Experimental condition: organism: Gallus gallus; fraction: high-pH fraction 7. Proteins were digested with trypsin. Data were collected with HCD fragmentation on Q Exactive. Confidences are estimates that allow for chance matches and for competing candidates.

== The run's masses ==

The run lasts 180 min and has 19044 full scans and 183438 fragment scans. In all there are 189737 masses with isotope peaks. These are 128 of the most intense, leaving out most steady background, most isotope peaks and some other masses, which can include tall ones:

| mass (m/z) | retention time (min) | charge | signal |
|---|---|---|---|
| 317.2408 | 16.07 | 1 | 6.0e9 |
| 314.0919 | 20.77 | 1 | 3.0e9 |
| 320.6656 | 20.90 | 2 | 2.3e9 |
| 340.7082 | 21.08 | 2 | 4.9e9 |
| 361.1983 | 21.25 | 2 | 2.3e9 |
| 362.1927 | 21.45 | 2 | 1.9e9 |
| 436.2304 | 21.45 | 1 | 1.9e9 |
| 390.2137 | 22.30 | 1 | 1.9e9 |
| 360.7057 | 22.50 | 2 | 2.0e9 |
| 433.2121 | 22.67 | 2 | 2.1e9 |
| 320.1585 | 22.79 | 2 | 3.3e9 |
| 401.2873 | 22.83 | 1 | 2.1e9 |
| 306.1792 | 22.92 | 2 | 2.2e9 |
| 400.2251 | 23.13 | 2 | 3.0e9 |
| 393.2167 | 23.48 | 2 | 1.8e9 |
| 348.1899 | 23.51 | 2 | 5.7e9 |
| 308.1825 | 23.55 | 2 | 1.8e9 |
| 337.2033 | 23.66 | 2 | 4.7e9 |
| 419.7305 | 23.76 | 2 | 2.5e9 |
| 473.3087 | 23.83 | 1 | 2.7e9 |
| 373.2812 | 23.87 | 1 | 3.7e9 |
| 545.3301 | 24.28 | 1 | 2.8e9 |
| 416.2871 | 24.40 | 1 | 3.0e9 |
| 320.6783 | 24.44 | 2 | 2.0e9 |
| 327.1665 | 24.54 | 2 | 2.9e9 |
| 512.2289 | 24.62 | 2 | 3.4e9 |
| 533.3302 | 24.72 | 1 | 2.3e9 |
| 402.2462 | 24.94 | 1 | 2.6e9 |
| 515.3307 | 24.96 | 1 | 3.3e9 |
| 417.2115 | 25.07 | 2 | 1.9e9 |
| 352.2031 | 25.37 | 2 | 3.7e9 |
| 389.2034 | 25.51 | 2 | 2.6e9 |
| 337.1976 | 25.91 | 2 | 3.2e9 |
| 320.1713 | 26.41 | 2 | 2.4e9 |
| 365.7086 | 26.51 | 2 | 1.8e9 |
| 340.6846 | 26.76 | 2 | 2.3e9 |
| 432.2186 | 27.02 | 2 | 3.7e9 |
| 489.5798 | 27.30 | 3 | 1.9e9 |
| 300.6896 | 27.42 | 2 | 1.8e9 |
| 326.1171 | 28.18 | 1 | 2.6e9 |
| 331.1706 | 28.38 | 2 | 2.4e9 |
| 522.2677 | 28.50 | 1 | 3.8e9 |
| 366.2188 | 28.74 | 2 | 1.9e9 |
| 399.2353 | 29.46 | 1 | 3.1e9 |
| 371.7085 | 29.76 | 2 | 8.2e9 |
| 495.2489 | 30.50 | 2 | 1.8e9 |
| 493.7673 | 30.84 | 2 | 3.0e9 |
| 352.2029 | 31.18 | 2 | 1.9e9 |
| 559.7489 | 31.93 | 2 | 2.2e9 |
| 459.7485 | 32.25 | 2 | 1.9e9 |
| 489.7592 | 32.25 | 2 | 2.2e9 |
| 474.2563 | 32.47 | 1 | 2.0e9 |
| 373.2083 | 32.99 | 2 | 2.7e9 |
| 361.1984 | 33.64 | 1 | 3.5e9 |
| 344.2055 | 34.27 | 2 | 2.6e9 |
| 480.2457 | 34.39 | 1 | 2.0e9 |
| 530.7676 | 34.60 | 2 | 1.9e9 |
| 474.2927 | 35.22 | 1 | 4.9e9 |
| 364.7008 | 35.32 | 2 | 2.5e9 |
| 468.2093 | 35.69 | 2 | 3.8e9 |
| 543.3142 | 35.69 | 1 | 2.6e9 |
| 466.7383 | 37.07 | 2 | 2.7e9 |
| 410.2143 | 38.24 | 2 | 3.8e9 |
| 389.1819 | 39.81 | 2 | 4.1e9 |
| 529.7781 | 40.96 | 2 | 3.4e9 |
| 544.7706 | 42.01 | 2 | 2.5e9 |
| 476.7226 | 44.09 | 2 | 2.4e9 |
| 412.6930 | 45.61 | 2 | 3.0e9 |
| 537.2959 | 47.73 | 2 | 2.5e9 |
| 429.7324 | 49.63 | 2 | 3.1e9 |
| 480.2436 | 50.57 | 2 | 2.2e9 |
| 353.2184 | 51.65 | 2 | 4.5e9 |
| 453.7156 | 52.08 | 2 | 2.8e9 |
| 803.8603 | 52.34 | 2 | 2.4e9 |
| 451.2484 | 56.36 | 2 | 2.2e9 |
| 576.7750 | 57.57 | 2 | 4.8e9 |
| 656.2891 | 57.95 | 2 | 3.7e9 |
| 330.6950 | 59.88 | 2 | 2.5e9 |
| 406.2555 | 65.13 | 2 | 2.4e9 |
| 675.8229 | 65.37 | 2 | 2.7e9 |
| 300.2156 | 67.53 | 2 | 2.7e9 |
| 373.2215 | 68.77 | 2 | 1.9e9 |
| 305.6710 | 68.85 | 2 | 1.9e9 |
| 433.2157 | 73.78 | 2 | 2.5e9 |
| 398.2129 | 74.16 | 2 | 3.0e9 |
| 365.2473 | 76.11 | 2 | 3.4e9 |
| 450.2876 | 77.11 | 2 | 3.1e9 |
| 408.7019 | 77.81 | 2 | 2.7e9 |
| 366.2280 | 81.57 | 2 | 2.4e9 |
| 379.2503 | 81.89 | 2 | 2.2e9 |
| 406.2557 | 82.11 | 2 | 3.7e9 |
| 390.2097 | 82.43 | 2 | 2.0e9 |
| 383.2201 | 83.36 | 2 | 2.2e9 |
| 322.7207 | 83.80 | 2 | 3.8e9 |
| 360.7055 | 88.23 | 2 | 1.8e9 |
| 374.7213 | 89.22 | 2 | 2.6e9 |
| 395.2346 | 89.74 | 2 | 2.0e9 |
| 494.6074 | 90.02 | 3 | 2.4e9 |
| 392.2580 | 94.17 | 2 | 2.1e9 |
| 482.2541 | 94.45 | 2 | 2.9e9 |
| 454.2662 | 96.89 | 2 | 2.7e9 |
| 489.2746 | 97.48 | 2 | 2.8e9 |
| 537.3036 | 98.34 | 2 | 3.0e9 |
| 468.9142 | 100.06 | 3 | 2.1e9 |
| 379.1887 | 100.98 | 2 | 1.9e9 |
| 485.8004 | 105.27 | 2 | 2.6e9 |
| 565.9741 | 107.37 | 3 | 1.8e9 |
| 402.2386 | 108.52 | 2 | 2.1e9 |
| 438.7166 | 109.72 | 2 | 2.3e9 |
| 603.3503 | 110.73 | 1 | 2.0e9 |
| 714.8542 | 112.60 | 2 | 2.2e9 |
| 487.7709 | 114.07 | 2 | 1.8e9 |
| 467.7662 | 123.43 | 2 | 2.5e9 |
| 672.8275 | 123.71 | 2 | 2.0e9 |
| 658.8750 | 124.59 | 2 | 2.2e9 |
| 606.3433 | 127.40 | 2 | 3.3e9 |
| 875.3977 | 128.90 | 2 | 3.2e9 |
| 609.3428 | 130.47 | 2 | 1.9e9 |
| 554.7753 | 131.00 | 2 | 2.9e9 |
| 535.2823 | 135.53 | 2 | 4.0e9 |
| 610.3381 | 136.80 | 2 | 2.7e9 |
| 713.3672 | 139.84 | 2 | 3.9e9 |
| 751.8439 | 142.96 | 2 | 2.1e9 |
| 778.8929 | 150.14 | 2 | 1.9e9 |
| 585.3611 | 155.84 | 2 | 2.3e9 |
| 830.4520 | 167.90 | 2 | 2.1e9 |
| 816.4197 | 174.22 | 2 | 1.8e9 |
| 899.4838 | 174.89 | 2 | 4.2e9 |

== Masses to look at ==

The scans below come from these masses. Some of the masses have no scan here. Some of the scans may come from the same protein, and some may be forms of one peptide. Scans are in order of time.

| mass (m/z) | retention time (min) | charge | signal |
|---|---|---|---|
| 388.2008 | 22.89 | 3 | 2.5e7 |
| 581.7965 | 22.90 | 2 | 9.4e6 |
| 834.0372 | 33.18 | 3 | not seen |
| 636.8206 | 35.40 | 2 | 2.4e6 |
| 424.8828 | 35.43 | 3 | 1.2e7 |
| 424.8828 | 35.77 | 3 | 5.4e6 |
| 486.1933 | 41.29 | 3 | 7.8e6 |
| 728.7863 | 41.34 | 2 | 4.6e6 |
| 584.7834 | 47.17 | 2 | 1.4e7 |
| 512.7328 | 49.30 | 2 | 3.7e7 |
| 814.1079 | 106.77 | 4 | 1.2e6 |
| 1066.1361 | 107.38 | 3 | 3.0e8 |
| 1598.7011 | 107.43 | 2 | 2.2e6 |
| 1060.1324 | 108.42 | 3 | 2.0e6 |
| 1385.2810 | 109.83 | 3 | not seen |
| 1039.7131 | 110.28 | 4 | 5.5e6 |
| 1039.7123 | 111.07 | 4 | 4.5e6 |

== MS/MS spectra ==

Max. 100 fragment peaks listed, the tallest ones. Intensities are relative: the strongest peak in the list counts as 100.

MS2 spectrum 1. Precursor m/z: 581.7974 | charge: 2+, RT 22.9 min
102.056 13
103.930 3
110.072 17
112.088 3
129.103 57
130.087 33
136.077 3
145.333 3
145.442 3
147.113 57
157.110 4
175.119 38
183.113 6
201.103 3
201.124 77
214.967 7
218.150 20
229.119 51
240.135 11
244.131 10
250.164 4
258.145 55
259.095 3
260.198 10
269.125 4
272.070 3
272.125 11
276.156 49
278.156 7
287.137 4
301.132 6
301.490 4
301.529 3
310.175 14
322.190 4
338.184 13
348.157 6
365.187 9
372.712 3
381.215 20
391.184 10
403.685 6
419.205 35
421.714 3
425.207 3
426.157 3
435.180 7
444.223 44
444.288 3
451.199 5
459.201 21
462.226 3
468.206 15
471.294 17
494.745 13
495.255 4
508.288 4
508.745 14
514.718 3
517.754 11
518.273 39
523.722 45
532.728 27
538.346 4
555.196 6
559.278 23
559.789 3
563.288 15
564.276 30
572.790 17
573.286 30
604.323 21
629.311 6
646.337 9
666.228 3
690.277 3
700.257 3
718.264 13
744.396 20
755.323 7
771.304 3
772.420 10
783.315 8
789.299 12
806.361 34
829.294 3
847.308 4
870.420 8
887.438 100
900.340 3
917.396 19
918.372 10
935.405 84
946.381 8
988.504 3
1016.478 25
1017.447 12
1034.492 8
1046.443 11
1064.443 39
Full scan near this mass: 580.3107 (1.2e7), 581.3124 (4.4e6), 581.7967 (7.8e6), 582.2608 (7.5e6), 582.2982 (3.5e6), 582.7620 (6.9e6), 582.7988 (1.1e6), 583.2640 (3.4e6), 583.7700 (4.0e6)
Rank 1: RFDK(cam)PADEK - 90%
From: SERPINE1 mRNA binding protein 1 (SERBP1, A0A8V1A031)
Fragment matches: 887.438 -> b7 | 147.113 -> y1 | 129.103 -> y1-H2O | 258.145 -> y2-H2O | 276.156 -> y2 | 444.223 -> b7^2 | 419.205 -> b3 | 130.087 -> y1-NH3 | 573.286 -> parent-NH3^2 | 1016.478 -> b8 | 559.278 -> y5 | 604.323 -> b4 | 744.396 -> y6 | 572.790 -> parent-H2O^2 | 508.745 -> b8^2 | 494.745 -> y8-H2O^2 | 102.056 -> imm(E) | 772.420 -> b6 | 391.184 -> y3 | 870.420 -> b7-NH3 | 112.088 -> imm(R-NH3) | 462.226 -> y4

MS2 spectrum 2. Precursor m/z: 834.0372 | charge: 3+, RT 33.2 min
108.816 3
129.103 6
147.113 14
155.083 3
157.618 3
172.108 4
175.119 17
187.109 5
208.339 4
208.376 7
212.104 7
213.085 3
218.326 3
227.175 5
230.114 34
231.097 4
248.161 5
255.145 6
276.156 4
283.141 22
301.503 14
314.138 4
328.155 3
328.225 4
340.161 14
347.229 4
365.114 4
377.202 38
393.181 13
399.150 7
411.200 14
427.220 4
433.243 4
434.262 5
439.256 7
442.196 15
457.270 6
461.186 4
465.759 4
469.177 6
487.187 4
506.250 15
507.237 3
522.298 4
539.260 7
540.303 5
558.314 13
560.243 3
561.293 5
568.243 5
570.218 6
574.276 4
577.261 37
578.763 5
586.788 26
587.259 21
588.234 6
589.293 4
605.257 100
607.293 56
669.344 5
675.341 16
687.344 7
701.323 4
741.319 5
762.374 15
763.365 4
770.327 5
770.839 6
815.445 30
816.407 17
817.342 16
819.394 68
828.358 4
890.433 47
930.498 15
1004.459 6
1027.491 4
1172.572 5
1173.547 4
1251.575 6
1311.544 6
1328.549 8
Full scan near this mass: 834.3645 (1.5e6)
Rank 1: GGPAGAQSN(deam)SSGGAGGGGPGQAGSGGGAGSAAK - 85%
From: SERPINE1 mRNA binding protein 1 (SERBP1, A0A8V1A031)
Fragment matches: 819.394 -> y11 | 890.433 -> y12 | 230.114 -> int SAA | 586.788 -> y15^2 | 283.141 -> b4 | 675.341 -> y9 | 762.374 -> y10 | 340.161 -> b5 | 411.200 -> b6 | 147.113 -> y1 | 1328.549 -> b18 | 212.104 -> b3 | 539.260 -> b7 | 129.103 -> y1-H2O | 255.145 -> a4 | 1172.572 -> y15 | 561.293 -> y7 | 741.319 -> b9 | 828.358 -> b10 | 433.243 -> y5

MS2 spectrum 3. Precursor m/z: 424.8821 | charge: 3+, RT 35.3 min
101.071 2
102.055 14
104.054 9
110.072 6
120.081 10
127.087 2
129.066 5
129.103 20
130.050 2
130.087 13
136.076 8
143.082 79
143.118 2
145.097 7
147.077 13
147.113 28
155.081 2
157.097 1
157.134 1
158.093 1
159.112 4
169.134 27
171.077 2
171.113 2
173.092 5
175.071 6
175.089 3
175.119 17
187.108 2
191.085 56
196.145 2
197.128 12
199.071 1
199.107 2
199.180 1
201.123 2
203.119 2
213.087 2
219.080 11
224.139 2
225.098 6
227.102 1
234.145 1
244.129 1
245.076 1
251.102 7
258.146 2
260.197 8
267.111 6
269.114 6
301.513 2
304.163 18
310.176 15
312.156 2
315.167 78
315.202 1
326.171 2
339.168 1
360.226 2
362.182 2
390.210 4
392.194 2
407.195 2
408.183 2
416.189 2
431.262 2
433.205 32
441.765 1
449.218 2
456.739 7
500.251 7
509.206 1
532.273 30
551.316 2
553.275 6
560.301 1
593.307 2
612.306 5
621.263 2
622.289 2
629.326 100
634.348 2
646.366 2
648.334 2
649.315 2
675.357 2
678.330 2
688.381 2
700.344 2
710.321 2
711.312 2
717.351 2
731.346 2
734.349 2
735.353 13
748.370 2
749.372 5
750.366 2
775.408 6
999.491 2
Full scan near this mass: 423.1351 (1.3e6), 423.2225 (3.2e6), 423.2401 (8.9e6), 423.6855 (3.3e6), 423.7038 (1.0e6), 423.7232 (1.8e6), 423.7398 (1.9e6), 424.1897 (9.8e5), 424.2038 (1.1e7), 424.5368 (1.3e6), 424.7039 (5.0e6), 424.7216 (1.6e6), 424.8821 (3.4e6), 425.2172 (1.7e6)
Rank 1: SSVSHSHFSGLK - 90%
From: SERPINE1 mRNA binding protein 1 (SERBP1, A0A8V1A031)
Fragment matches: 147.113 -> y1 | 129.103 -> y1-H2O | 147.077 -> a2 | 130.087 -> y1-NH3 | 120.081 -> imm(F) | 260.197 -> y2 | 500.251 -> y9^2 | 456.739 -> y8^2 | 110.072 -> imm(H) | 775.408 -> y7 | 175.071 -> b2 | 159.112 -> y3^2 | 551.316 -> y5 | 688.381 -> y6 | 999.491 -> y9 | 593.307 -> y11^2

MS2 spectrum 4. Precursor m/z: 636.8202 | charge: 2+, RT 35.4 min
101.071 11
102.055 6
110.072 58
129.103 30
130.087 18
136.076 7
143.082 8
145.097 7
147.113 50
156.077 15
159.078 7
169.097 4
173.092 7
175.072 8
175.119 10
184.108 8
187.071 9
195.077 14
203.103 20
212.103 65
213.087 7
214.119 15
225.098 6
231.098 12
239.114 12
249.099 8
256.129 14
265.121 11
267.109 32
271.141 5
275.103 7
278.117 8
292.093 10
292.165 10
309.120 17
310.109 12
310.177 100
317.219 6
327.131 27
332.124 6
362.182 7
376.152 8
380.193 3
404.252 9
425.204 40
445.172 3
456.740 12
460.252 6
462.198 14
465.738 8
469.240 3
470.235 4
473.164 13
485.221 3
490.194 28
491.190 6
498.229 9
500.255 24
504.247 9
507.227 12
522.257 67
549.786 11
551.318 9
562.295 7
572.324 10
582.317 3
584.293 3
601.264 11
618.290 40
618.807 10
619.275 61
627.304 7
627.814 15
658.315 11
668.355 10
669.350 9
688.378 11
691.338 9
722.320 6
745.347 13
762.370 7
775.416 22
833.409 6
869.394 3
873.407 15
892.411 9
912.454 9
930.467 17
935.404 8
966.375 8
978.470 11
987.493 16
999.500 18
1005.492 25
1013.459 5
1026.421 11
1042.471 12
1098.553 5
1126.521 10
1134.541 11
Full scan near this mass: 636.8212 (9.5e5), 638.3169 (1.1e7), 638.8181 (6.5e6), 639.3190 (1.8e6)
The same neutral mass as scan 3, at another charge and at about the same time. Shared peaks include that scan's b2, y1, y5, y6, y7, y8^2, y9 and y9^2.
Rank 1: SSVSHSHFSGLK - 99%
From: SERPINE1 mRNA binding protein 1 (SERBP1, A0A8V1A031)
Fragment matches: 110.072 -> imm(H) | 147.113 -> y1 | 129.103 -> y1-H2O | 500.255 -> y9^2 | 775.416 -> y7 | 999.500 -> y9 | 130.087 -> y1-NH3 | 627.814 -> parent-H2O^2 | 256.129 -> b3-H2O | 507.227 -> b10^2 | 456.740 -> y8^2 | 549.786 -> y10^2 | 688.378 -> y6 | 1126.521 -> b11 | 912.454 -> y8 | 498.229 -> b5 | 551.318 -> y5 | 404.252 -> y4 | 175.072 -> b2 | 317.219 -> y3 | 722.320 -> b7 | 1013.459 -> b10 | 1098.553 -> y10 | 470.235 -> a5 | 869.394 -> b8 | 584.293 -> y11-H2O^2

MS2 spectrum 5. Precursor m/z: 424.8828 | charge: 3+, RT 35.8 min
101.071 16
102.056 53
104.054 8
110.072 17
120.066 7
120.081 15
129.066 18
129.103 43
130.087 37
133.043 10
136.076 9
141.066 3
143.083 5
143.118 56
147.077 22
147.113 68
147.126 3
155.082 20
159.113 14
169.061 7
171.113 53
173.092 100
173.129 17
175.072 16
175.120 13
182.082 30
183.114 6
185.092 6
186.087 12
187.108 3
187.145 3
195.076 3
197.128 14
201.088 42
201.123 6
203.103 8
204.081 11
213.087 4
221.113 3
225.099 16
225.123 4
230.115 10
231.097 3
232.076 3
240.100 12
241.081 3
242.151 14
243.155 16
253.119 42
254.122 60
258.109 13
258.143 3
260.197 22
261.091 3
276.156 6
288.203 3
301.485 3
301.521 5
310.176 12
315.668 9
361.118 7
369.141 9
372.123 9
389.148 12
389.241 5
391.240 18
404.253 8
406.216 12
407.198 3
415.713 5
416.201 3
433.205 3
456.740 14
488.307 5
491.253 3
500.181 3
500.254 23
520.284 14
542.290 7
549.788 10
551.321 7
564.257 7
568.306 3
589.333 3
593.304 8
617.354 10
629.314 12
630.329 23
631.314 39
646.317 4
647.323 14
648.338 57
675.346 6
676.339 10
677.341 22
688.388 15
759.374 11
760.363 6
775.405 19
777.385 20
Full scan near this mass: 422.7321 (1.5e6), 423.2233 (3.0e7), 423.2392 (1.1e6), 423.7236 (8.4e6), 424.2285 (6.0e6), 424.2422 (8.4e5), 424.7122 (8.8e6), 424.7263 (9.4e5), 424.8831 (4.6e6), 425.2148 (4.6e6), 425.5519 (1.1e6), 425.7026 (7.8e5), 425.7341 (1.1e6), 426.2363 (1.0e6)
Same neutral mass as scan 4, in a different charge state and at about the same time. Shared peaks include scan 4's b2, y1, y4, y5, y7, y8^2, y9^2 and y10^2.
Rank 1: SSVSHSHFSGLK - 99%
From: SERPINE1 mRNA binding protein 1 (SERBP1, A0A8V1A031)
Fragment matches: 147.113 -> y1 | 129.103 -> y1-H2O | 130.087 -> y1-NH3 | 500.254 -> y9^2 | 147.077 -> a2 | 260.197 -> y2 | 775.405 -> y7 | 110.072 -> imm(H) | 175.072 -> b2 | 120.081 -> imm(F) | 456.740 -> y8^2 | 159.113 -> y3^2 | 549.788 -> y10^2 | 404.253 -> y4 | 593.304 -> y11^2 | 551.321 -> y5 | 258.143 -> int SGL | 491.253 -> y9-H2O^2

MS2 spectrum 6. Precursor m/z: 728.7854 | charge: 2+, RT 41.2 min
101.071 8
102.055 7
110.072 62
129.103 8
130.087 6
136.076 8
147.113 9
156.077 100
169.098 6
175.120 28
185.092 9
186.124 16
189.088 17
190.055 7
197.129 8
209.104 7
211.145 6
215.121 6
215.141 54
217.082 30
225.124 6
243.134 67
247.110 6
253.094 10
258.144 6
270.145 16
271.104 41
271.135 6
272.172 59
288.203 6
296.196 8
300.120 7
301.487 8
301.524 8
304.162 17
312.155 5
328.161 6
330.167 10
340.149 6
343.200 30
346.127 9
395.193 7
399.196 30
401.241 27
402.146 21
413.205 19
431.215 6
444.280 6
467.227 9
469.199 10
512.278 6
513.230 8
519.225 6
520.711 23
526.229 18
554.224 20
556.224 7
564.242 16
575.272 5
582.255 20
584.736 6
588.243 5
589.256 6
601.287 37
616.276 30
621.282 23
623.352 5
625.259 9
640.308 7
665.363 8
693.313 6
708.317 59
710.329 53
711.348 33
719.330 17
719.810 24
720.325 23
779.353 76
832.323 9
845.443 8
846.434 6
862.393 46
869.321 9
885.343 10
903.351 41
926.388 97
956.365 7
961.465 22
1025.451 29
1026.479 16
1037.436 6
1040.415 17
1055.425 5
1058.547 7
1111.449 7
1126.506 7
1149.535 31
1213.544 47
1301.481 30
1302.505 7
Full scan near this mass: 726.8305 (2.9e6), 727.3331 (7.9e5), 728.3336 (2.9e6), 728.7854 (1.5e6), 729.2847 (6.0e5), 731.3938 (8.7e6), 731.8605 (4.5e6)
Rank 1: SEEAHAEDSVMDH - 99%
From: a variant or close relative of SERPINE1 mRNA binding protein 1 (SERBP1, A0A8V1A031)
Fragment matches: 156.077 -> y1 | 110.072 -> imm(H) | 903.351 -> y8 | 271.104 -> y2 | 1301.481 -> b12 | 217.082 -> b2 | 520.711 -> y9^2 | 402.146 -> y3 | 554.224 -> b5 | 526.229 -> a5 | 189.088 -> a2 | 1040.415 -> y9 | 253.094 -> y2-H2O | 885.343 -> y8-H2O | 625.259 -> b6 | 346.127 -> b3 | 832.323 -> y7 | 869.321 -> b8 | 956.365 -> b9 | 1111.449 -> y10 | 102.055 -> imm(E) | 556.224 -> y10^2 | 584.736 -> b11-H2O^2 | 1037.436 -> b10-H2O | 588.243 -> y5 | 1055.425 -> b10

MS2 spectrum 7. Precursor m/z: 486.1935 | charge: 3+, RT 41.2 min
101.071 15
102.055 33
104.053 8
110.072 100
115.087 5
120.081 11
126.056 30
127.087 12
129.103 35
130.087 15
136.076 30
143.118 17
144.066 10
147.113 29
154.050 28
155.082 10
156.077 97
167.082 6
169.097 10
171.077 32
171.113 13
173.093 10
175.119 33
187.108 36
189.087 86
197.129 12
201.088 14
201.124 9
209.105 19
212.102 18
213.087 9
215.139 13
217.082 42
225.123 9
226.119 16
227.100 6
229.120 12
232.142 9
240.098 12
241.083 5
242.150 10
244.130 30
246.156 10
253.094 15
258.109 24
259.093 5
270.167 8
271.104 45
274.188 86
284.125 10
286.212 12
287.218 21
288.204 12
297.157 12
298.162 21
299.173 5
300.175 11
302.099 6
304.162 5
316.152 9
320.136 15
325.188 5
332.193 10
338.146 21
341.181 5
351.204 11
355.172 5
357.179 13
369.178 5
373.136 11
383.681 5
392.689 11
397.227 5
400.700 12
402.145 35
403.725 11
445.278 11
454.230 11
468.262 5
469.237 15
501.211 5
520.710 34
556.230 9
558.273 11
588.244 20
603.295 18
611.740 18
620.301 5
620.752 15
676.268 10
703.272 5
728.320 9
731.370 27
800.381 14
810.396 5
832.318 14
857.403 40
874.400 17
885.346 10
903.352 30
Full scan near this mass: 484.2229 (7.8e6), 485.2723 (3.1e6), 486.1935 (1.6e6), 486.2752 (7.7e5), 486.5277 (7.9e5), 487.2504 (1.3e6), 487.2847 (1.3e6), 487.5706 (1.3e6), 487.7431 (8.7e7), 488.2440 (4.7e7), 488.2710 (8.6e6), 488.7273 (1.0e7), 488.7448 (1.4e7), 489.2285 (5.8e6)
The same neutral mass as scan 6, in a different charge state and at about the same time. The peaks in common include that scan's y1, y2, y3, y5, y7, y8, y9^2 and y10^2.
Rank 1: SEEAHAEDSVMDH - 99%
From: a variant or close relative of SERPINE1 mRNA binding protein 1 (SERBP1, A0A8V1A031)
Fragment matches: 110.072 -> imm(H) | 156.077 -> y1 | 189.087 -> a2 | 271.104 -> y2 | 217.082 -> b2 | 402.145 -> y3 | 520.710 -> y9^2 | 102.055 -> imm(E) | 903.352 -> y8 | 338.146 -> int EAH | 588.244 -> y5 | 611.740 -> y11-H2O^2 | 620.752 -> y11^2 | 253.094 -> y2-H2O | 320.136 -> int EAH-H2O | 832.318 -> y7 | 885.346 -> y8-H2O | 676.268 -> y12-H2O^2 | 556.230 -> y10^2 | 104.053 -> imm(M) | 501.211 -> y4 | 703.272 -> y6

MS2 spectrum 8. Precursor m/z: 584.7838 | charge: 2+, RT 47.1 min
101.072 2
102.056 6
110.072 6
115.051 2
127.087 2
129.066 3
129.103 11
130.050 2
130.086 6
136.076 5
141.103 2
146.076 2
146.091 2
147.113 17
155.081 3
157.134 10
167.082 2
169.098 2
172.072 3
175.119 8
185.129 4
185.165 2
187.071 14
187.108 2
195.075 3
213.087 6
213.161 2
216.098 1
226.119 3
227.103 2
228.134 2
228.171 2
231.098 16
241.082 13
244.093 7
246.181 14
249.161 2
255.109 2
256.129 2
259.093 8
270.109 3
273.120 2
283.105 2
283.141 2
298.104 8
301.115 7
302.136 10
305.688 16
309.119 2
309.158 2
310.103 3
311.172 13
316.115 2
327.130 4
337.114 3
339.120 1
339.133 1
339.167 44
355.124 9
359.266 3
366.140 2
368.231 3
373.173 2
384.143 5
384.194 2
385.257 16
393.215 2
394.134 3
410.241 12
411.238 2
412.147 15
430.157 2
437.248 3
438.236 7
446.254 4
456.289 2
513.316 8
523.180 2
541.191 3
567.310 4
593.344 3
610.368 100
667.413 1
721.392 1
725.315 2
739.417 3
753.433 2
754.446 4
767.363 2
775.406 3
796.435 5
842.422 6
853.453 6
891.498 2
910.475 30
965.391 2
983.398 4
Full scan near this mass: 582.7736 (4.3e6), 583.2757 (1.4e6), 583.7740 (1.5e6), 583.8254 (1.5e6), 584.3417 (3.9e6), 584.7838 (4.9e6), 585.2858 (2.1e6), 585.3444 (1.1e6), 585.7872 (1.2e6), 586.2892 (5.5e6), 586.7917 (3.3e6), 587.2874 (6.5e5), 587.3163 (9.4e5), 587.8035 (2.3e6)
Rank 1: EEGGGQ(deam)PGAPLR - 99%
From: SERPINE1 mRNA binding protein 1 (SERBP1, A0A8V1A031)
Fragment matches: 610.368 -> y6 | 910.475 -> y10 | 305.688 -> y6^2 | 231.098 -> a2 | 385.257 -> y3 | 412.147 -> b5-H2O | 187.071 -> int EG | 241.082 -> b2-H2O | 355.124 -> b4-H2O | 175.119 -> y1 | 513.316 -> y5 | 259.093 -> b2 | 298.104 -> b3-H2O | 301.115 -> int EGGG | 244.093 -> int EGG | 102.056 -> a1 | 853.453 -> y9 | 796.435 -> y8 | 155.081 -> int PG | 226.119 -> int PGA | 172.072 -> int GGG | 593.344 -> y6-NH3 | 739.417 -> y7 | 368.231 -> y3-NH3 | 541.191 -> b6-H2O | 129.066 -> int GA | 430.157 -> b5 | 456.289 -> y4 | 227.103 -> int Q(deam)P | 127.087 -> int PG-CO | 115.051 -> int GG | 141.103 -> int AP-CO | 169.098 -> int AP | 101.072 -> int GA-CO | 316.115 -> b3

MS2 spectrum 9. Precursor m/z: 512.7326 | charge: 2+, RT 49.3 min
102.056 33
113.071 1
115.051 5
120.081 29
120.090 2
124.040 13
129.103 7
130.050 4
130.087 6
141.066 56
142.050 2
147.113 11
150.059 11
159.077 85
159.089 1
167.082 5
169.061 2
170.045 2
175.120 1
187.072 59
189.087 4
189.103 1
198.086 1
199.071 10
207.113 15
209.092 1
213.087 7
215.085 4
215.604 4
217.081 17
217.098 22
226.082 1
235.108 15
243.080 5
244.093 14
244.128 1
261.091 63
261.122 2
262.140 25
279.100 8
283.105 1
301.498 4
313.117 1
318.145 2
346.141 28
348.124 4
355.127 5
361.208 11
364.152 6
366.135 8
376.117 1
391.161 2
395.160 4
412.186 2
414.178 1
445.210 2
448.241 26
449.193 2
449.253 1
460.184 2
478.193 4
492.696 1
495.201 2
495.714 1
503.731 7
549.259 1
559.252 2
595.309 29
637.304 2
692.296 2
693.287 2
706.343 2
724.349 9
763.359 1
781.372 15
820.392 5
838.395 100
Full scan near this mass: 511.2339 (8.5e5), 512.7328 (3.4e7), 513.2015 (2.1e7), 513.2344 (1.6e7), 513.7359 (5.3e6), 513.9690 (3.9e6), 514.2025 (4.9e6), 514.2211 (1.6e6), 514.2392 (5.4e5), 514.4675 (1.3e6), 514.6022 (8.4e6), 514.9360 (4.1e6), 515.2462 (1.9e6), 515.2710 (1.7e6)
Rank 1: GEGGEFSVDK - 99%
From: SERPINE1 mRNA binding protein 1 (SERBP1, A0A8V1A031)
Fragment matches: 838.395 -> y8 | 159.077 -> a2 | 187.072 -> b2 | 102.056 -> imm(E) | 595.309 -> y5 | 120.081 -> imm(F) | 346.141 -> int EFS-H2O | 448.241 -> y4 | 262.140 -> y2 | 217.098 -> int FS-H2O | 207.113 -> int FS-CO | 235.108 -> int FS | 781.372 -> y7 | 244.093 -> b3 | 147.113 -> y1 | 361.208 -> y3 | 724.349 -> y6 | 503.731 -> parent-H2O^2 | 129.103 -> y1-H2O | 364.152 -> int EFS | 130.087 -> y1-NH3 | 820.392 -> y8-H2O | 115.051 -> int GG | 391.161 -> int GGEF | 706.343 -> y6-H2O | 169.061 -> b2-H2O | 763.359 -> y7-H2O | 244.128 -> y2-H2O | 283.105 -> b4-H2O | 226.082 -> b3-H2O

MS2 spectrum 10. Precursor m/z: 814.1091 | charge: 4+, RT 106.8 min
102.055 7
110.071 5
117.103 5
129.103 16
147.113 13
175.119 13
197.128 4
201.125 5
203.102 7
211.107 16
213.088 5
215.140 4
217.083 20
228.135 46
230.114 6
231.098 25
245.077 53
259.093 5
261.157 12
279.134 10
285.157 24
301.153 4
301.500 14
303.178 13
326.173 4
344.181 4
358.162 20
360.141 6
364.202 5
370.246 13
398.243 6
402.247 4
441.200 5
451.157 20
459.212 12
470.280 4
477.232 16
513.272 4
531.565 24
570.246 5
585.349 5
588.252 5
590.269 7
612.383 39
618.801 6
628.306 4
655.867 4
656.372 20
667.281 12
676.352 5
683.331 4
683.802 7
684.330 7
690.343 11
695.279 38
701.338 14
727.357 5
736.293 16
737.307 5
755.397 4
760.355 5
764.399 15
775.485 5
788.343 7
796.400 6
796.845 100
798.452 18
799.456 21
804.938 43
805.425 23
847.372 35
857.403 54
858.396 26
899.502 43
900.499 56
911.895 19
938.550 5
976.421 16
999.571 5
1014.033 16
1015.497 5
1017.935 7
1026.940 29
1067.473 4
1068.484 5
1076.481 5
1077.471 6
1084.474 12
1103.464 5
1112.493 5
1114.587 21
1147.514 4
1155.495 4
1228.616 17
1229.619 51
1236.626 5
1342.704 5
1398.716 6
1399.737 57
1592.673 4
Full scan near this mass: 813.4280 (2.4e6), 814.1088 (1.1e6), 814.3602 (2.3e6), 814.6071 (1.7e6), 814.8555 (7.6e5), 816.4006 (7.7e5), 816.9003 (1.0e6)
Rank 1: DELTELDQSAVTEETPEGEEH(cam)PPADSENK - 50%; alternatively DELTELDQSAVTEETPEGEE(cam)HPPADSENK - 10%; alternatively DELTELDQSAVTEETPEGE(cam)EHPPADSENK - 10%
From: SERPINE1 mRNA binding protein 1 (SERBP1, A0A8V1A031), if the peptide is right
Fragment matches for the first candidate: 796.845 -> y14^2 | 857.403 -> y8 | 245.077 -> b2 | 847.372 -> y15^2 | 1026.940 -> y18^2 | 531.565 -> y14^3 | 217.083 -> a2 | 358.162 -> b3 | 911.895 -> y16^2 | 976.421 -> y17^2 | 129.103 -> y1-H2O | 736.293 -> int PEGEEH(cam) | 477.232 -> y4 | 701.338 -> b6 | 147.113 -> y1 | 459.212 -> b4 | 261.157 -> y2 | 1084.474 -> b10-H2O | 788.343 -> y14-NH3^2 | 1017.935 -> y18-H2O^2 | 102.055 -> imm(E) | 683.802 -> y12^2 | 360.141 -> int TEE | 230.114 -> y4-H2O^2 | 760.355 -> y7 | 110.071 -> imm(H) | 441.200 -> b4-H2O | 1076.481 -> y19^2 | 570.246 -> b5-H2O | 588.252 -> b5 | 1103.464 -> y20-NH3^2 | 344.181 -> int ELT | 1067.473 -> y19-H2O^2 | 1155.495 -> y21^2 | 683.331 -> b6-H2O | 1592.673 -> y14 | 326.173 -> int ELT-H2O

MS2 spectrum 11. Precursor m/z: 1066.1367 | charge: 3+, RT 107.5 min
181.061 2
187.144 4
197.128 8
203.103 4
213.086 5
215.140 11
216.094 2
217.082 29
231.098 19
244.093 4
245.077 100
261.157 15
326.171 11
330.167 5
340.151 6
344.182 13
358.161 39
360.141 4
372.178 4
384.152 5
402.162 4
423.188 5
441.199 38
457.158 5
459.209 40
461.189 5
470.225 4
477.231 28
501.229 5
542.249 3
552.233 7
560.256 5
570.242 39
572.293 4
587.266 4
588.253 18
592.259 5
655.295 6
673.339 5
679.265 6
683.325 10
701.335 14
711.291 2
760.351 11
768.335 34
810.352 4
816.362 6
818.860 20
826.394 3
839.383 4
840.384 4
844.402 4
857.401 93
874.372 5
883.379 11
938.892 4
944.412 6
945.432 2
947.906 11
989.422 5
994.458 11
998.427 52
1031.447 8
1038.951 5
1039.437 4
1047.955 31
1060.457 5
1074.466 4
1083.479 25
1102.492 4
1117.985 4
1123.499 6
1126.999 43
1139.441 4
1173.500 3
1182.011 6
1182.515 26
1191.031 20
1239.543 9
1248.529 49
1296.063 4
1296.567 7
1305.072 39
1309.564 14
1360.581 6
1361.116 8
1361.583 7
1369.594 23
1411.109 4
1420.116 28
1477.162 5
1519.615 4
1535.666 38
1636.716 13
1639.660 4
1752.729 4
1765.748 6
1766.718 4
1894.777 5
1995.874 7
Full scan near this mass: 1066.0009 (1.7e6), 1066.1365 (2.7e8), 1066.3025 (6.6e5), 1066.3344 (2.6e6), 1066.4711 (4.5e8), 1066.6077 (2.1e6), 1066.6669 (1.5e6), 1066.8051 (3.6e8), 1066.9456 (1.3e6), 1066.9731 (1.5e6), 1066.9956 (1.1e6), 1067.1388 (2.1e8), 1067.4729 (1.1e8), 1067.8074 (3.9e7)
Rank 1: DELTELDQSAVTEETPEGEEHPPADSENK - 99%
From: SERPINE1 mRNA binding protein 1 (SERBP1, A0A8V1A031)
Fragment matches: 245.077 -> b2 | 857.401 -> y8 | 998.427 -> y18^2 | 1248.529 -> y23^2 | 1126.999 -> y21^2 | 459.209 -> b4 | 358.161 -> b3 | 570.242 -> b5-H2O | 1305.072 -> y24^2 | 441.199 -> b4-H2O | 1535.666 -> y14 | 768.335 -> y14^2 | 1047.955 -> y19^2 | 217.082 -> a2 | 477.231 -> y4 | 1420.116 -> y26^2 | 1182.515 -> y22-NH3^2 | 1083.479 -> y20^2 | 1369.594 -> y25^2 | 818.860 -> y15^2 | 1191.031 -> y22^2 | 231.098 -> int TE | 588.253 -> b5 | 261.157 -> y2 | 701.335 -> b6 | 1309.564 -> y12 | 344.182 -> int ELT | 1636.716 -> y15 | 947.906 -> y17^2 | 215.140 -> int LT | 326.171 -> int ELT-H2O | 760.351 -> y7 | 994.458 -> y9 | 883.379 -> y16^2 | 683.325 -> b6-H2O | 1239.543 -> y23-H2O^2 | 197.128 -> int LT-H2O | 1031.447 -> b9 | 1296.567 -> y24-NH3^2 | 944.412 -> b8 | 816.362 -> b7 | 1182.011 -> y22-H2O^2 | 1765.748 -> y16 | 1123.499 -> y10 | 1360.581 -> b25^2 | 340.151 -> b3-H2O | 679.265 -> int PEGEEH | 655.295 -> y12^2 | 592.259 -> y5 | 673.339 -> a6 | 330.167 -> a3 | 874.372 -> y16-H2O^2 | 1894.777 -> y17 | 560.256 -> a5 | 213.086 -> int TE-H2O | 461.189 -> int TEET | 989.422 -> y18-H2O^2 | 1060.457 -> parent-NH3^3 | 1038.951 -> y19-H2O^2 | 840.384 -> y8-NH3 | 1411.109 -> y26-H2O^2 | 203.103 -> int TE-CO | 244.093 -> int DQ | 1117.985 -> y21-H2O^2 | 1039.437 -> y19-NH3^2 | 1296.063 -> y24-H2O^2 | 938.892 -> y17-H2O^2 | 1074.466 -> y20-H2O^2 | 810.352 -> y15-NH3^2 | 839.383 -> y8-H2O | 360.141 -> int TEE | 187.144 -> int LT-CO | 402.162 -> int DQSA | 1102.492 -> b10 | 711.291 -> y13-NH3^2

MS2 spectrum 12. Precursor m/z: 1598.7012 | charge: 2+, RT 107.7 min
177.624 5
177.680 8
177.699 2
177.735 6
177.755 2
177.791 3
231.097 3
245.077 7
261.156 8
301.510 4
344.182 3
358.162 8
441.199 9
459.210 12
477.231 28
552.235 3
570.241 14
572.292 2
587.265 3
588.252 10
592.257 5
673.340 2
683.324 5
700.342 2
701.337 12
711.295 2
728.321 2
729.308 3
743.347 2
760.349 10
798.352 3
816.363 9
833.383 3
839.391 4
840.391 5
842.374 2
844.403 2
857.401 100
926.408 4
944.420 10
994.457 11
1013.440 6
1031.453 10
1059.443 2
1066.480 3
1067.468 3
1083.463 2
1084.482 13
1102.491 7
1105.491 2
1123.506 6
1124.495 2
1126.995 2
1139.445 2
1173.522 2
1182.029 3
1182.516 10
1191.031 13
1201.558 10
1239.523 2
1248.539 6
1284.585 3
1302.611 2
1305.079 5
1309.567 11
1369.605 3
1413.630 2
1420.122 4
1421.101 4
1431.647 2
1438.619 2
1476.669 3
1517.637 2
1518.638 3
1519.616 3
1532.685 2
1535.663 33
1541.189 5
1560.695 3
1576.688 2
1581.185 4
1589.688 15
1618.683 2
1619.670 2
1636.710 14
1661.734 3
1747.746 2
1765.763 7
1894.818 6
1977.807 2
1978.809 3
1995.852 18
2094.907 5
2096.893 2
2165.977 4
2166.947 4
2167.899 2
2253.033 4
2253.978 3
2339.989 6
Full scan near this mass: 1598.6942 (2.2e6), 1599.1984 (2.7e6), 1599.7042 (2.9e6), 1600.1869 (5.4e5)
The same neutral mass as scan 11, at another charge and at about the same time. Recurring here: scan 11's y15, y16, y21^2, y22^2, y23^2, y24^2, y25^2 and y26^2.
Rank 1: DELTELDQSAVTEETPEGEEHPPADSENK - 99%
From: SERPINE1 mRNA binding protein 1 (SERBP1, A0A8V1A031)
Fragment matches: 857.401 -> y8 | 1535.663 -> y14 | 477.231 -> y4 | 1995.852 -> y18 | 1589.688 -> parent-H2O^2 | 570.241 -> b5-H2O | 1636.710 -> y15 | 1191.031 -> y22^2 | 1084.482 -> b10-H2O | 701.337 -> b6 | 459.210 -> b4 | 1309.567 -> y12 | 994.457 -> y9 | 1182.516 -> y22-NH3^2 | 1201.558 -> b11 | 588.252 -> b5 | 760.349 -> y7 | 1031.453 -> b9 | 944.420 -> b8 | 816.363 -> b7 | 441.199 -> b4-H2O | 261.156 -> y2 | 358.162 -> b3 | 1765.763 -> y16 | 1102.491 -> b10 | 245.077 -> b2 | 2339.989 -> b21 | 1013.440 -> b9-H2O | 1123.506 -> y10 | 1248.539 -> y23^2 | 2094.907 -> y19 | 683.324 -> b6-H2O | 592.257 -> y5 | 1305.079 -> y24^2 | 1541.189 -> y28^2 | 840.391 -> y8-H2O+i | 839.391 -> y8-H2O | 926.408 -> b8-H2O | 1420.122 -> y26^2 | 1661.734 -> b15 | 1476.669 -> y27^2 | 798.352 -> b7-H2O | 344.182 -> int ELT | 1369.605 -> y25^2 | 1182.029 -> y22-H2O^2 | 1518.638 -> y14-NH3 | 1978.809 -> y18-NH3 | 231.097 -> int TE | 1560.695 -> b14 | 1284.585 -> b12-H2O | 1517.637 -> y14-H2O | 1532.685 -> y28-NH3^2 | 1302.611 -> b12 | 1126.995 -> y21^2 | 1619.670 -> y15-NH3 | 1747.746 -> y16-H2O | 1413.630 -> b13-H2O | 673.340 -> a6 | 1438.619 -> y13 | 1105.491 -> y10-H2O | 1239.523 -> y23-H2O^2 | 1431.647 -> b13

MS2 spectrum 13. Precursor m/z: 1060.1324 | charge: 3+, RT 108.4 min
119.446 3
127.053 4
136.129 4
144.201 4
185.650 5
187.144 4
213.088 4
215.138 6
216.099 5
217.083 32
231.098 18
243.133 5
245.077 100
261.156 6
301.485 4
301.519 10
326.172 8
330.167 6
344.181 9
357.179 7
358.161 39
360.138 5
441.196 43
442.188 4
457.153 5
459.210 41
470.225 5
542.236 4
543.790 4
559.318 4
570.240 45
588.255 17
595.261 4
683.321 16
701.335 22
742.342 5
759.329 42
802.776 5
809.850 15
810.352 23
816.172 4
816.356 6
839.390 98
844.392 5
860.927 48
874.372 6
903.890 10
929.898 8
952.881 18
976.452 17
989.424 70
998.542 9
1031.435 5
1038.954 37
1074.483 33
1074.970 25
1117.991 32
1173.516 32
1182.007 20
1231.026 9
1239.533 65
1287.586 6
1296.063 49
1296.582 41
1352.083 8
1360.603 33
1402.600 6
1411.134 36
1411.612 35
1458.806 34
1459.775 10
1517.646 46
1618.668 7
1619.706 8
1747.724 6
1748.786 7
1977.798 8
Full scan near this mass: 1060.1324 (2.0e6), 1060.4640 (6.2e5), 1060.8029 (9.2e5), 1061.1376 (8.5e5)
Relative to scan 12, the neutral mass is about 18.01 Da lighter. Recurring here: that scan's b2, b3, b4, b5, b6, b7, b9 and y2. Moved by the same mass: scan 12's y7 to 742.342, y8 to 839.390, y9 to 976.452, y14 to 1517.646, y15 to 1618.668.
Rank 1: DELTELDQSAVTEETPEGEEHPPAD(-h2o)SENK - 50%; alternatively DELTELDQSAVTEETPEGEEHPPADS(-h2o)ENK - 25%; alternatively DELTELDQSAVTEETPEGEEHPPADSE(-h2o)NK - 15%
From: SERPINE1 mRNA binding protein 1 (SERBP1, A0A8V1A031)
Fragment matches for the first candidate: 245.077 -> b2 | 839.390 -> y8 | 989.424 -> y18^2 | 1239.533 -> y23^2 | 1296.063 -> y24^2 | 1517.646 -> y14 | 570.240 -> b5-H2O | 441.196 -> b4-H2O | 759.329 -> y14^2 | 459.210 -> b4 | 358.161 -> b3 | 1038.954 -> y19^2 | 1411.134 -> y26^2 | 1074.483 -> y20^2 | 1360.603 -> y25^2 | 1117.991 -> y21^2 | 217.083 -> a2 | 1173.516 -> y22-NH3^2 | 810.352 -> y15^2+i | 701.335 -> b6 | 1182.007 -> y22^2 | 231.098 -> int TE | 588.255 -> b5 | 976.452 -> y9 | 683.321 -> b6-H2O | 809.850 -> y15^2 | 344.181 -> int ELT | 1231.026 -> y23-NH3^2 | 326.172 -> int ELT-H2O | 1352.083 -> y25-NH3^2 | 1977.798 -> y18 | 929.898 -> y17-H2O^2 | 1618.668 -> y15 | 357.179 -> int LDQ | 330.167 -> a3 | 215.138 -> int LT | 874.372 -> y16^2 | 1402.600 -> y13-H2O | 1747.724 -> y16 | 816.356 -> b7 | 261.156 -> y2 | 742.342 -> y7 | 360.138 -> int TEE | 1031.435 -> b9 | 216.099 -> int QS | 243.133 -> int EL | 213.088 -> int TE-H2O | 187.144 -> int LT-CO

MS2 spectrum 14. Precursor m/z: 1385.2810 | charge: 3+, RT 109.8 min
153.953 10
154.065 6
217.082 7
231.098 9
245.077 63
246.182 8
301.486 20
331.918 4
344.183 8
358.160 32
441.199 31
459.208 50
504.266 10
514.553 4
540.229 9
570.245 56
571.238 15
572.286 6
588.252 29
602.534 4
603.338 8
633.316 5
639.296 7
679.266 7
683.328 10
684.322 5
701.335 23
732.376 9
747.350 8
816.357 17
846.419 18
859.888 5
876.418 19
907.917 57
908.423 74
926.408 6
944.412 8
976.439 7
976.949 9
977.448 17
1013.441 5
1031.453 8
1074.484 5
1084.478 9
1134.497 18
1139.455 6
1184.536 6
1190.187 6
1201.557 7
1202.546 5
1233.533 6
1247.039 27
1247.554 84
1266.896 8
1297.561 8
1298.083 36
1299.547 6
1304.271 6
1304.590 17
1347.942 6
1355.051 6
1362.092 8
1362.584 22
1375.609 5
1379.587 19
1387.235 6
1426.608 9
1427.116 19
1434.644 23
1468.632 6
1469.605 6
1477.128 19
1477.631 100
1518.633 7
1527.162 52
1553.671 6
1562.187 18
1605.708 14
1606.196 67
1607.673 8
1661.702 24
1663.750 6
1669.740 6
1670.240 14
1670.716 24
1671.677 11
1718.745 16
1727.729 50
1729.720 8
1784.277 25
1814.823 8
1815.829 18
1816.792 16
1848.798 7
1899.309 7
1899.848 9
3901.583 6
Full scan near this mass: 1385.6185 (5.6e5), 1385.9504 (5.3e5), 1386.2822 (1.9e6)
Relative to scan 11, this peptide measures about 957.43 Da heavier. Shared peaks include that scan's b2, b3, b4, b5, b6, b7, b8 and b9. Shifted by that mass, divided by the ion's charge: scan 11's y4 to 1434.644 (y12 here), y8 to 1814.823 (y16 here), y14^2 to 1247.039 (y22^2 here), y15^2 to 1297.561 (y23^2 here), y16^2 to 1362.092 (y24^2 here).
Rank 1: DELTELDQSAVTEETPEGEEHPPADSEN(deam)KENEVEEVK - 90%
From: SERPINE1 mRNA binding protein 1 (SERBP1, A0A8V1A031)
Fragment matches: 908.423 -> y16^2+i | 245.077 -> b2 | 907.917 -> y16^2 | 570.245 -> b5-H2O | 459.208 -> b4 | 358.160 -> b3 | 441.199 -> b4-H2O | 588.252 -> b5 | 1247.039 -> y22^2 | 1434.644 -> y12 | 701.335 -> b6 | 1362.584 -> y24^2+i | 1477.128 -> y26^2 | 1379.587 -> parent-NH3^3 | 1427.116 -> y25^2+i | 1562.187 -> y28^2 | 846.419 -> y7 | 977.448 -> y17^2+2i | 816.357 -> b7 | 1718.745 -> y31-NH3^2 | 1816.792 -> b33-H2O^2 | 1670.240 -> y30^2+i | 1605.708 -> y29^2 | 504.266 -> y4 | 683.328 -> b6-H2O | 231.098 -> int TE | 976.949 -> y17^2+i | 1426.608 -> y25^2 | 1084.478 -> b10-H2O | 732.376 -> y6 | 1362.092 -> y24^2 | 344.183 -> int ELT | 1031.453 -> b9 | 944.412 -> b8 | 246.182 -> y2 | 603.338 -> y5 | 1814.823 -> y16 | 1297.561 -> y23^2 | 679.266 -> int PEGEEH | 1201.557 -> b11 | 217.082 -> a2 | 976.439 -> y17^2 | 926.408 -> b8-H2O | 1669.740 -> y30^2 | 1553.671 -> y28-NH3^2 | 1184.536 -> b11-NH3 | 1468.632 -> b27^2 | 1013.441 -> b9-H2O

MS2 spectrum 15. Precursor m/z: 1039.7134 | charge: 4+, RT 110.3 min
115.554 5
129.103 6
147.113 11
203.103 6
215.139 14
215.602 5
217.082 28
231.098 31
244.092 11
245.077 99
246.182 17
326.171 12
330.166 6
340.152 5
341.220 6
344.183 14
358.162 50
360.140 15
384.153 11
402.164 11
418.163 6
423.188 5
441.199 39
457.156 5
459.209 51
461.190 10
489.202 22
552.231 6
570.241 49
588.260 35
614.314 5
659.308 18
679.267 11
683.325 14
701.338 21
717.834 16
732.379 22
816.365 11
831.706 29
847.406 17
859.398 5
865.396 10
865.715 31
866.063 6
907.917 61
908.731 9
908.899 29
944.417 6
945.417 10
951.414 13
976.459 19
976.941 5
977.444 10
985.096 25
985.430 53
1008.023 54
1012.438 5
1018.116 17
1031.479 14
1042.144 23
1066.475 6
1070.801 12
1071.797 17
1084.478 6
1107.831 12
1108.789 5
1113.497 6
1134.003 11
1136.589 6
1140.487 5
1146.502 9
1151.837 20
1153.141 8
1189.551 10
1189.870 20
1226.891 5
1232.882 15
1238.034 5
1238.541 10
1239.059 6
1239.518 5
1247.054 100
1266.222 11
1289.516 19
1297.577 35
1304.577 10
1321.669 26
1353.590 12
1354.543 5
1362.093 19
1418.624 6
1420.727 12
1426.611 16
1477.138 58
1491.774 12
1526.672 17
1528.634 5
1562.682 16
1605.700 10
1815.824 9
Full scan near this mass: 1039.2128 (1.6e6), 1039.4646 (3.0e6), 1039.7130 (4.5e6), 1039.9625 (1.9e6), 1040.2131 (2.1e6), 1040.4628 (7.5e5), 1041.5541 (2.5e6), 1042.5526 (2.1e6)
Rank 1: DELTELDQSAVTEETPEGEEHPPADSENKEN(deam)EVEEVK with an M+2 precursor - 90%
From: SERPINE1 mRNA binding protein 1 (SERBP1, A0A8V1A031)
Fragment matches: 1247.054 -> y22^2 | 245.077 -> b2 | 907.917 -> y16^2 | 1477.138 -> y26^2 | 985.430 -> y26^3+i | 459.209 -> b4 | 358.162 -> b3 | 570.241 -> b5-H2O | 441.199 -> b4-H2O | 588.260 -> b5 | 1297.577 -> y23^2 | 231.098 -> int TE | 831.706 -> y22^3 | 217.082 -> a2 | 985.096 -> y26^3 | 732.379 -> y6 | 701.338 -> b6 | 1151.837 -> y31^3 | 976.459 -> y8 | 1362.093 -> y24^2 | 246.182 -> y2 | 1526.672 -> y27^2 | 847.406 -> y7 | 1018.116 -> y27^3 | 717.834 -> y12^2 | 1426.611 -> y25^2 | 360.140 -> int TEE | 344.183 -> int ELT | 683.325 -> b6-H2O | 215.139 -> int LT | 951.414 -> y25^3 | 326.171 -> int ELT-H2O | 1070.801 -> y29^3 | 1353.590 -> y24-NH3^2 | 1134.003 -> y20^2 | 402.164 -> int DQSA | 679.267 -> int PEGEEH | 147.113 -> y1 | 244.092 -> int DQ | 816.365 -> b7 | 1266.222 -> y34^3 | 945.417 -> b8+i | 461.190 -> int TEET | 1238.541 -> y22-NH3^2 | 865.396 -> y23^3 | 1605.700 -> y29^2 | 129.103 -> y1-H2O | 203.103 -> int TE-CO | 944.417 -> b8 | 1113.497 -> y30^3 | 1084.478 -> b10-H2O | 330.166 -> a3 | 859.398 -> y15^2 | 340.152 -> b3-H2O | 1238.034 -> y22-H2O^2

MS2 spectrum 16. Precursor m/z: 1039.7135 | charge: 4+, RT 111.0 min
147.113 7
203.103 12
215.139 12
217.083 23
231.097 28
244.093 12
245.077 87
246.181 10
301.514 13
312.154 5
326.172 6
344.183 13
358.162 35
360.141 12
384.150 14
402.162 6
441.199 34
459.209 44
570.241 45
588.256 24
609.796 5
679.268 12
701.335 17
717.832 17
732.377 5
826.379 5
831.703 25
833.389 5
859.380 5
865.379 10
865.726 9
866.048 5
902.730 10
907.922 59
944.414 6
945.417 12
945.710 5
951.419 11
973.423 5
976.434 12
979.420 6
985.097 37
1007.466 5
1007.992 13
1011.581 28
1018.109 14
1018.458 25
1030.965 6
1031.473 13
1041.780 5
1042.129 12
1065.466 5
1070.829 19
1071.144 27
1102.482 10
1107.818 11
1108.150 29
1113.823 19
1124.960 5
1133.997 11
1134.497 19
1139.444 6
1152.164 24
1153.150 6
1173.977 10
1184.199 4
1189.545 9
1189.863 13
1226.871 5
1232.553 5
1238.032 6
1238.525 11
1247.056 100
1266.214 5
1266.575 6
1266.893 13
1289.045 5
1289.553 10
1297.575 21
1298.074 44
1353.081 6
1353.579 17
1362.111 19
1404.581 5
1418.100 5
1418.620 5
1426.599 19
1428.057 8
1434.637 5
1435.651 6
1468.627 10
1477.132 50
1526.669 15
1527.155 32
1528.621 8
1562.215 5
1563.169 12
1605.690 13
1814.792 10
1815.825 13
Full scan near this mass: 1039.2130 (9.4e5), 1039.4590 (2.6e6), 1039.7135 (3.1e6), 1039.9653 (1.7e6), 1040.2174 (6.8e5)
Rank 1: DELTELDQSAVTEETPEGEEHPPADSENKEN(deam)EVEEVK with an M+2 precursor - 75%; alternatively DELTELDQSAVTEETPEGEEHPPADSEN(deam)KENEVEEVK with an M+2 precursor - 15%
From: SERPINE1 mRNA binding protein 1 (SERBP1, A0A8V1A031)
Fragment matches for the first candidate: 1247.056 -> y22^2 | 245.077 -> b2 | 907.922 -> y16^2 | 1477.132 -> y26^2 | 570.241 -> b5-H2O | 459.209 -> b4 | 1298.074 -> y23^2+i | 985.097 -> y26^3 | 358.162 -> b3 | 441.199 -> b4-H2O | 231.097 -> int TE | 831.703 -> y22^3 | 588.256 -> b5 | 217.083 -> a2 | 1297.575 -> y23^2 | 1362.111 -> y24^2 | 1134.497 -> y20^2+i | 1070.829 -> y29^3 | 1426.599 -> y25^2 | 717.832 -> y12^2 | 701.335 -> b6 | 1353.579 -> y24-NH3^2 | 1526.669 -> y27^2 | 1018.109 -> y27^3 | 1031.473 -> b9 | 344.183 -> int ELT | 1605.690 -> y29^2 | 360.141 -> int TEE | 945.417 -> b8+i | 244.093 -> int DQ | 203.103 -> int TE-CO | 976.434 -> y8 | 679.268 -> int PEGEEH | 215.139 -> int LT | 1133.997 -> y20^2 | 1238.525 -> y22-NH3^2 | 951.419 -> y25^3 | 246.181 -> y2 | 1468.627 -> b27^2 | 1289.553 -> y23-NH3^2+i | 865.379 -> y23^3 | 1102.482 -> b10 | 1189.545 -> y32^3 | 147.113 -> y1 | 1238.032 -> y22-H2O^2 | 944.414 -> b8 | 402.162 -> int DQSA | 1353.081 -> y24-H2O^2 | 1435.651 -> y12+i | 326.172 -> int ELT-H2O | 1041.780 -> y28^3 | 1434.637 -> y12 | 1562.215 -> y28^2 | 732.377 -> y6 | 1266.214 -> y34^3 | 1289.045 -> y23-NH3^2 | 1418.100 -> y25-NH3^2 | 609.796 -> y10^2 | 859.380 -> y15^2 | 1232.553 -> y33^3

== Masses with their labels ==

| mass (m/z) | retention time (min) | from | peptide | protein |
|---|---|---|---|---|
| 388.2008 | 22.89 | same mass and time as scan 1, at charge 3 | RFDK(cam)PADEK | SERBP1 |
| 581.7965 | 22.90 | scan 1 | RFDK(cam)PADEK | SERBP1 |
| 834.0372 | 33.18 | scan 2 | GGPAGAQSN(deam)SSGGAGGGGPGQAGSGGGAGSAAK | SERBP1 |
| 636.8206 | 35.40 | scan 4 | SSVSHSHFSGLK | SERBP1 |
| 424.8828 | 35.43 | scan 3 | SSVSHSHFSGLK | SERBP1 |
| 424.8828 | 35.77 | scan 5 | SSVSHSHFSGLK | SERBP1 |
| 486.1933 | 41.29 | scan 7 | SEEAHAEDSVMDH | a variant or close relative of SERBP1 |
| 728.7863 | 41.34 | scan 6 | SEEAHAEDSVMDH | a variant or close relative of SERBP1 |
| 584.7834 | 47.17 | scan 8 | EEGGGQ(deam)PGAPLR | SERBP1 |
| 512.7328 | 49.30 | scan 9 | GEGGEFSVDK | SERBP1 |
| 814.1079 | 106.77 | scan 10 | DELTELDQSAVTEETPEGEEH(cam)PPADSENK (uncertain) | SERBP1, if the peptide is right |
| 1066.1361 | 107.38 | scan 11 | DELTELDQSAVTEETPEGEEHPPADSENK | SERBP1 |
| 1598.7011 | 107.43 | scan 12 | DELTELDQSAVTEETPEGEEHPPADSENK | SERBP1 |
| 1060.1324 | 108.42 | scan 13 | DELTELDQSAVTEETPEGEEHPPAD(-h2o)SENK (site uncertain) | SERBP1 |
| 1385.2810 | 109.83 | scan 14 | DELTELDQSAVTEETPEGEEHPPADSEN(deam)KENEVEEVK | SERBP1 |
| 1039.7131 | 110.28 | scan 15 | DELTELDQSAVTEETPEGEEHPPADSENKEN(deam)EVEEVK with an M+2 precursor | SERBP1 |
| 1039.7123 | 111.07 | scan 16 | DELTELDQSAVTEETPEGEEHPPADSENKEN(deam)EVEEVK with an M+2 precursor (uncertain) | SERBP1 |

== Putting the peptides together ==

- Scans 1, 2, 3, 4, 5, 6, 7, 8, 9, 11, 12, 13, 14, 15 and 16: 8 peptides of SERPINE1 mRNA binding protein 1 (SERBP1, A0A8V1A031) or of its close relatives. Scan 10 may belong here too.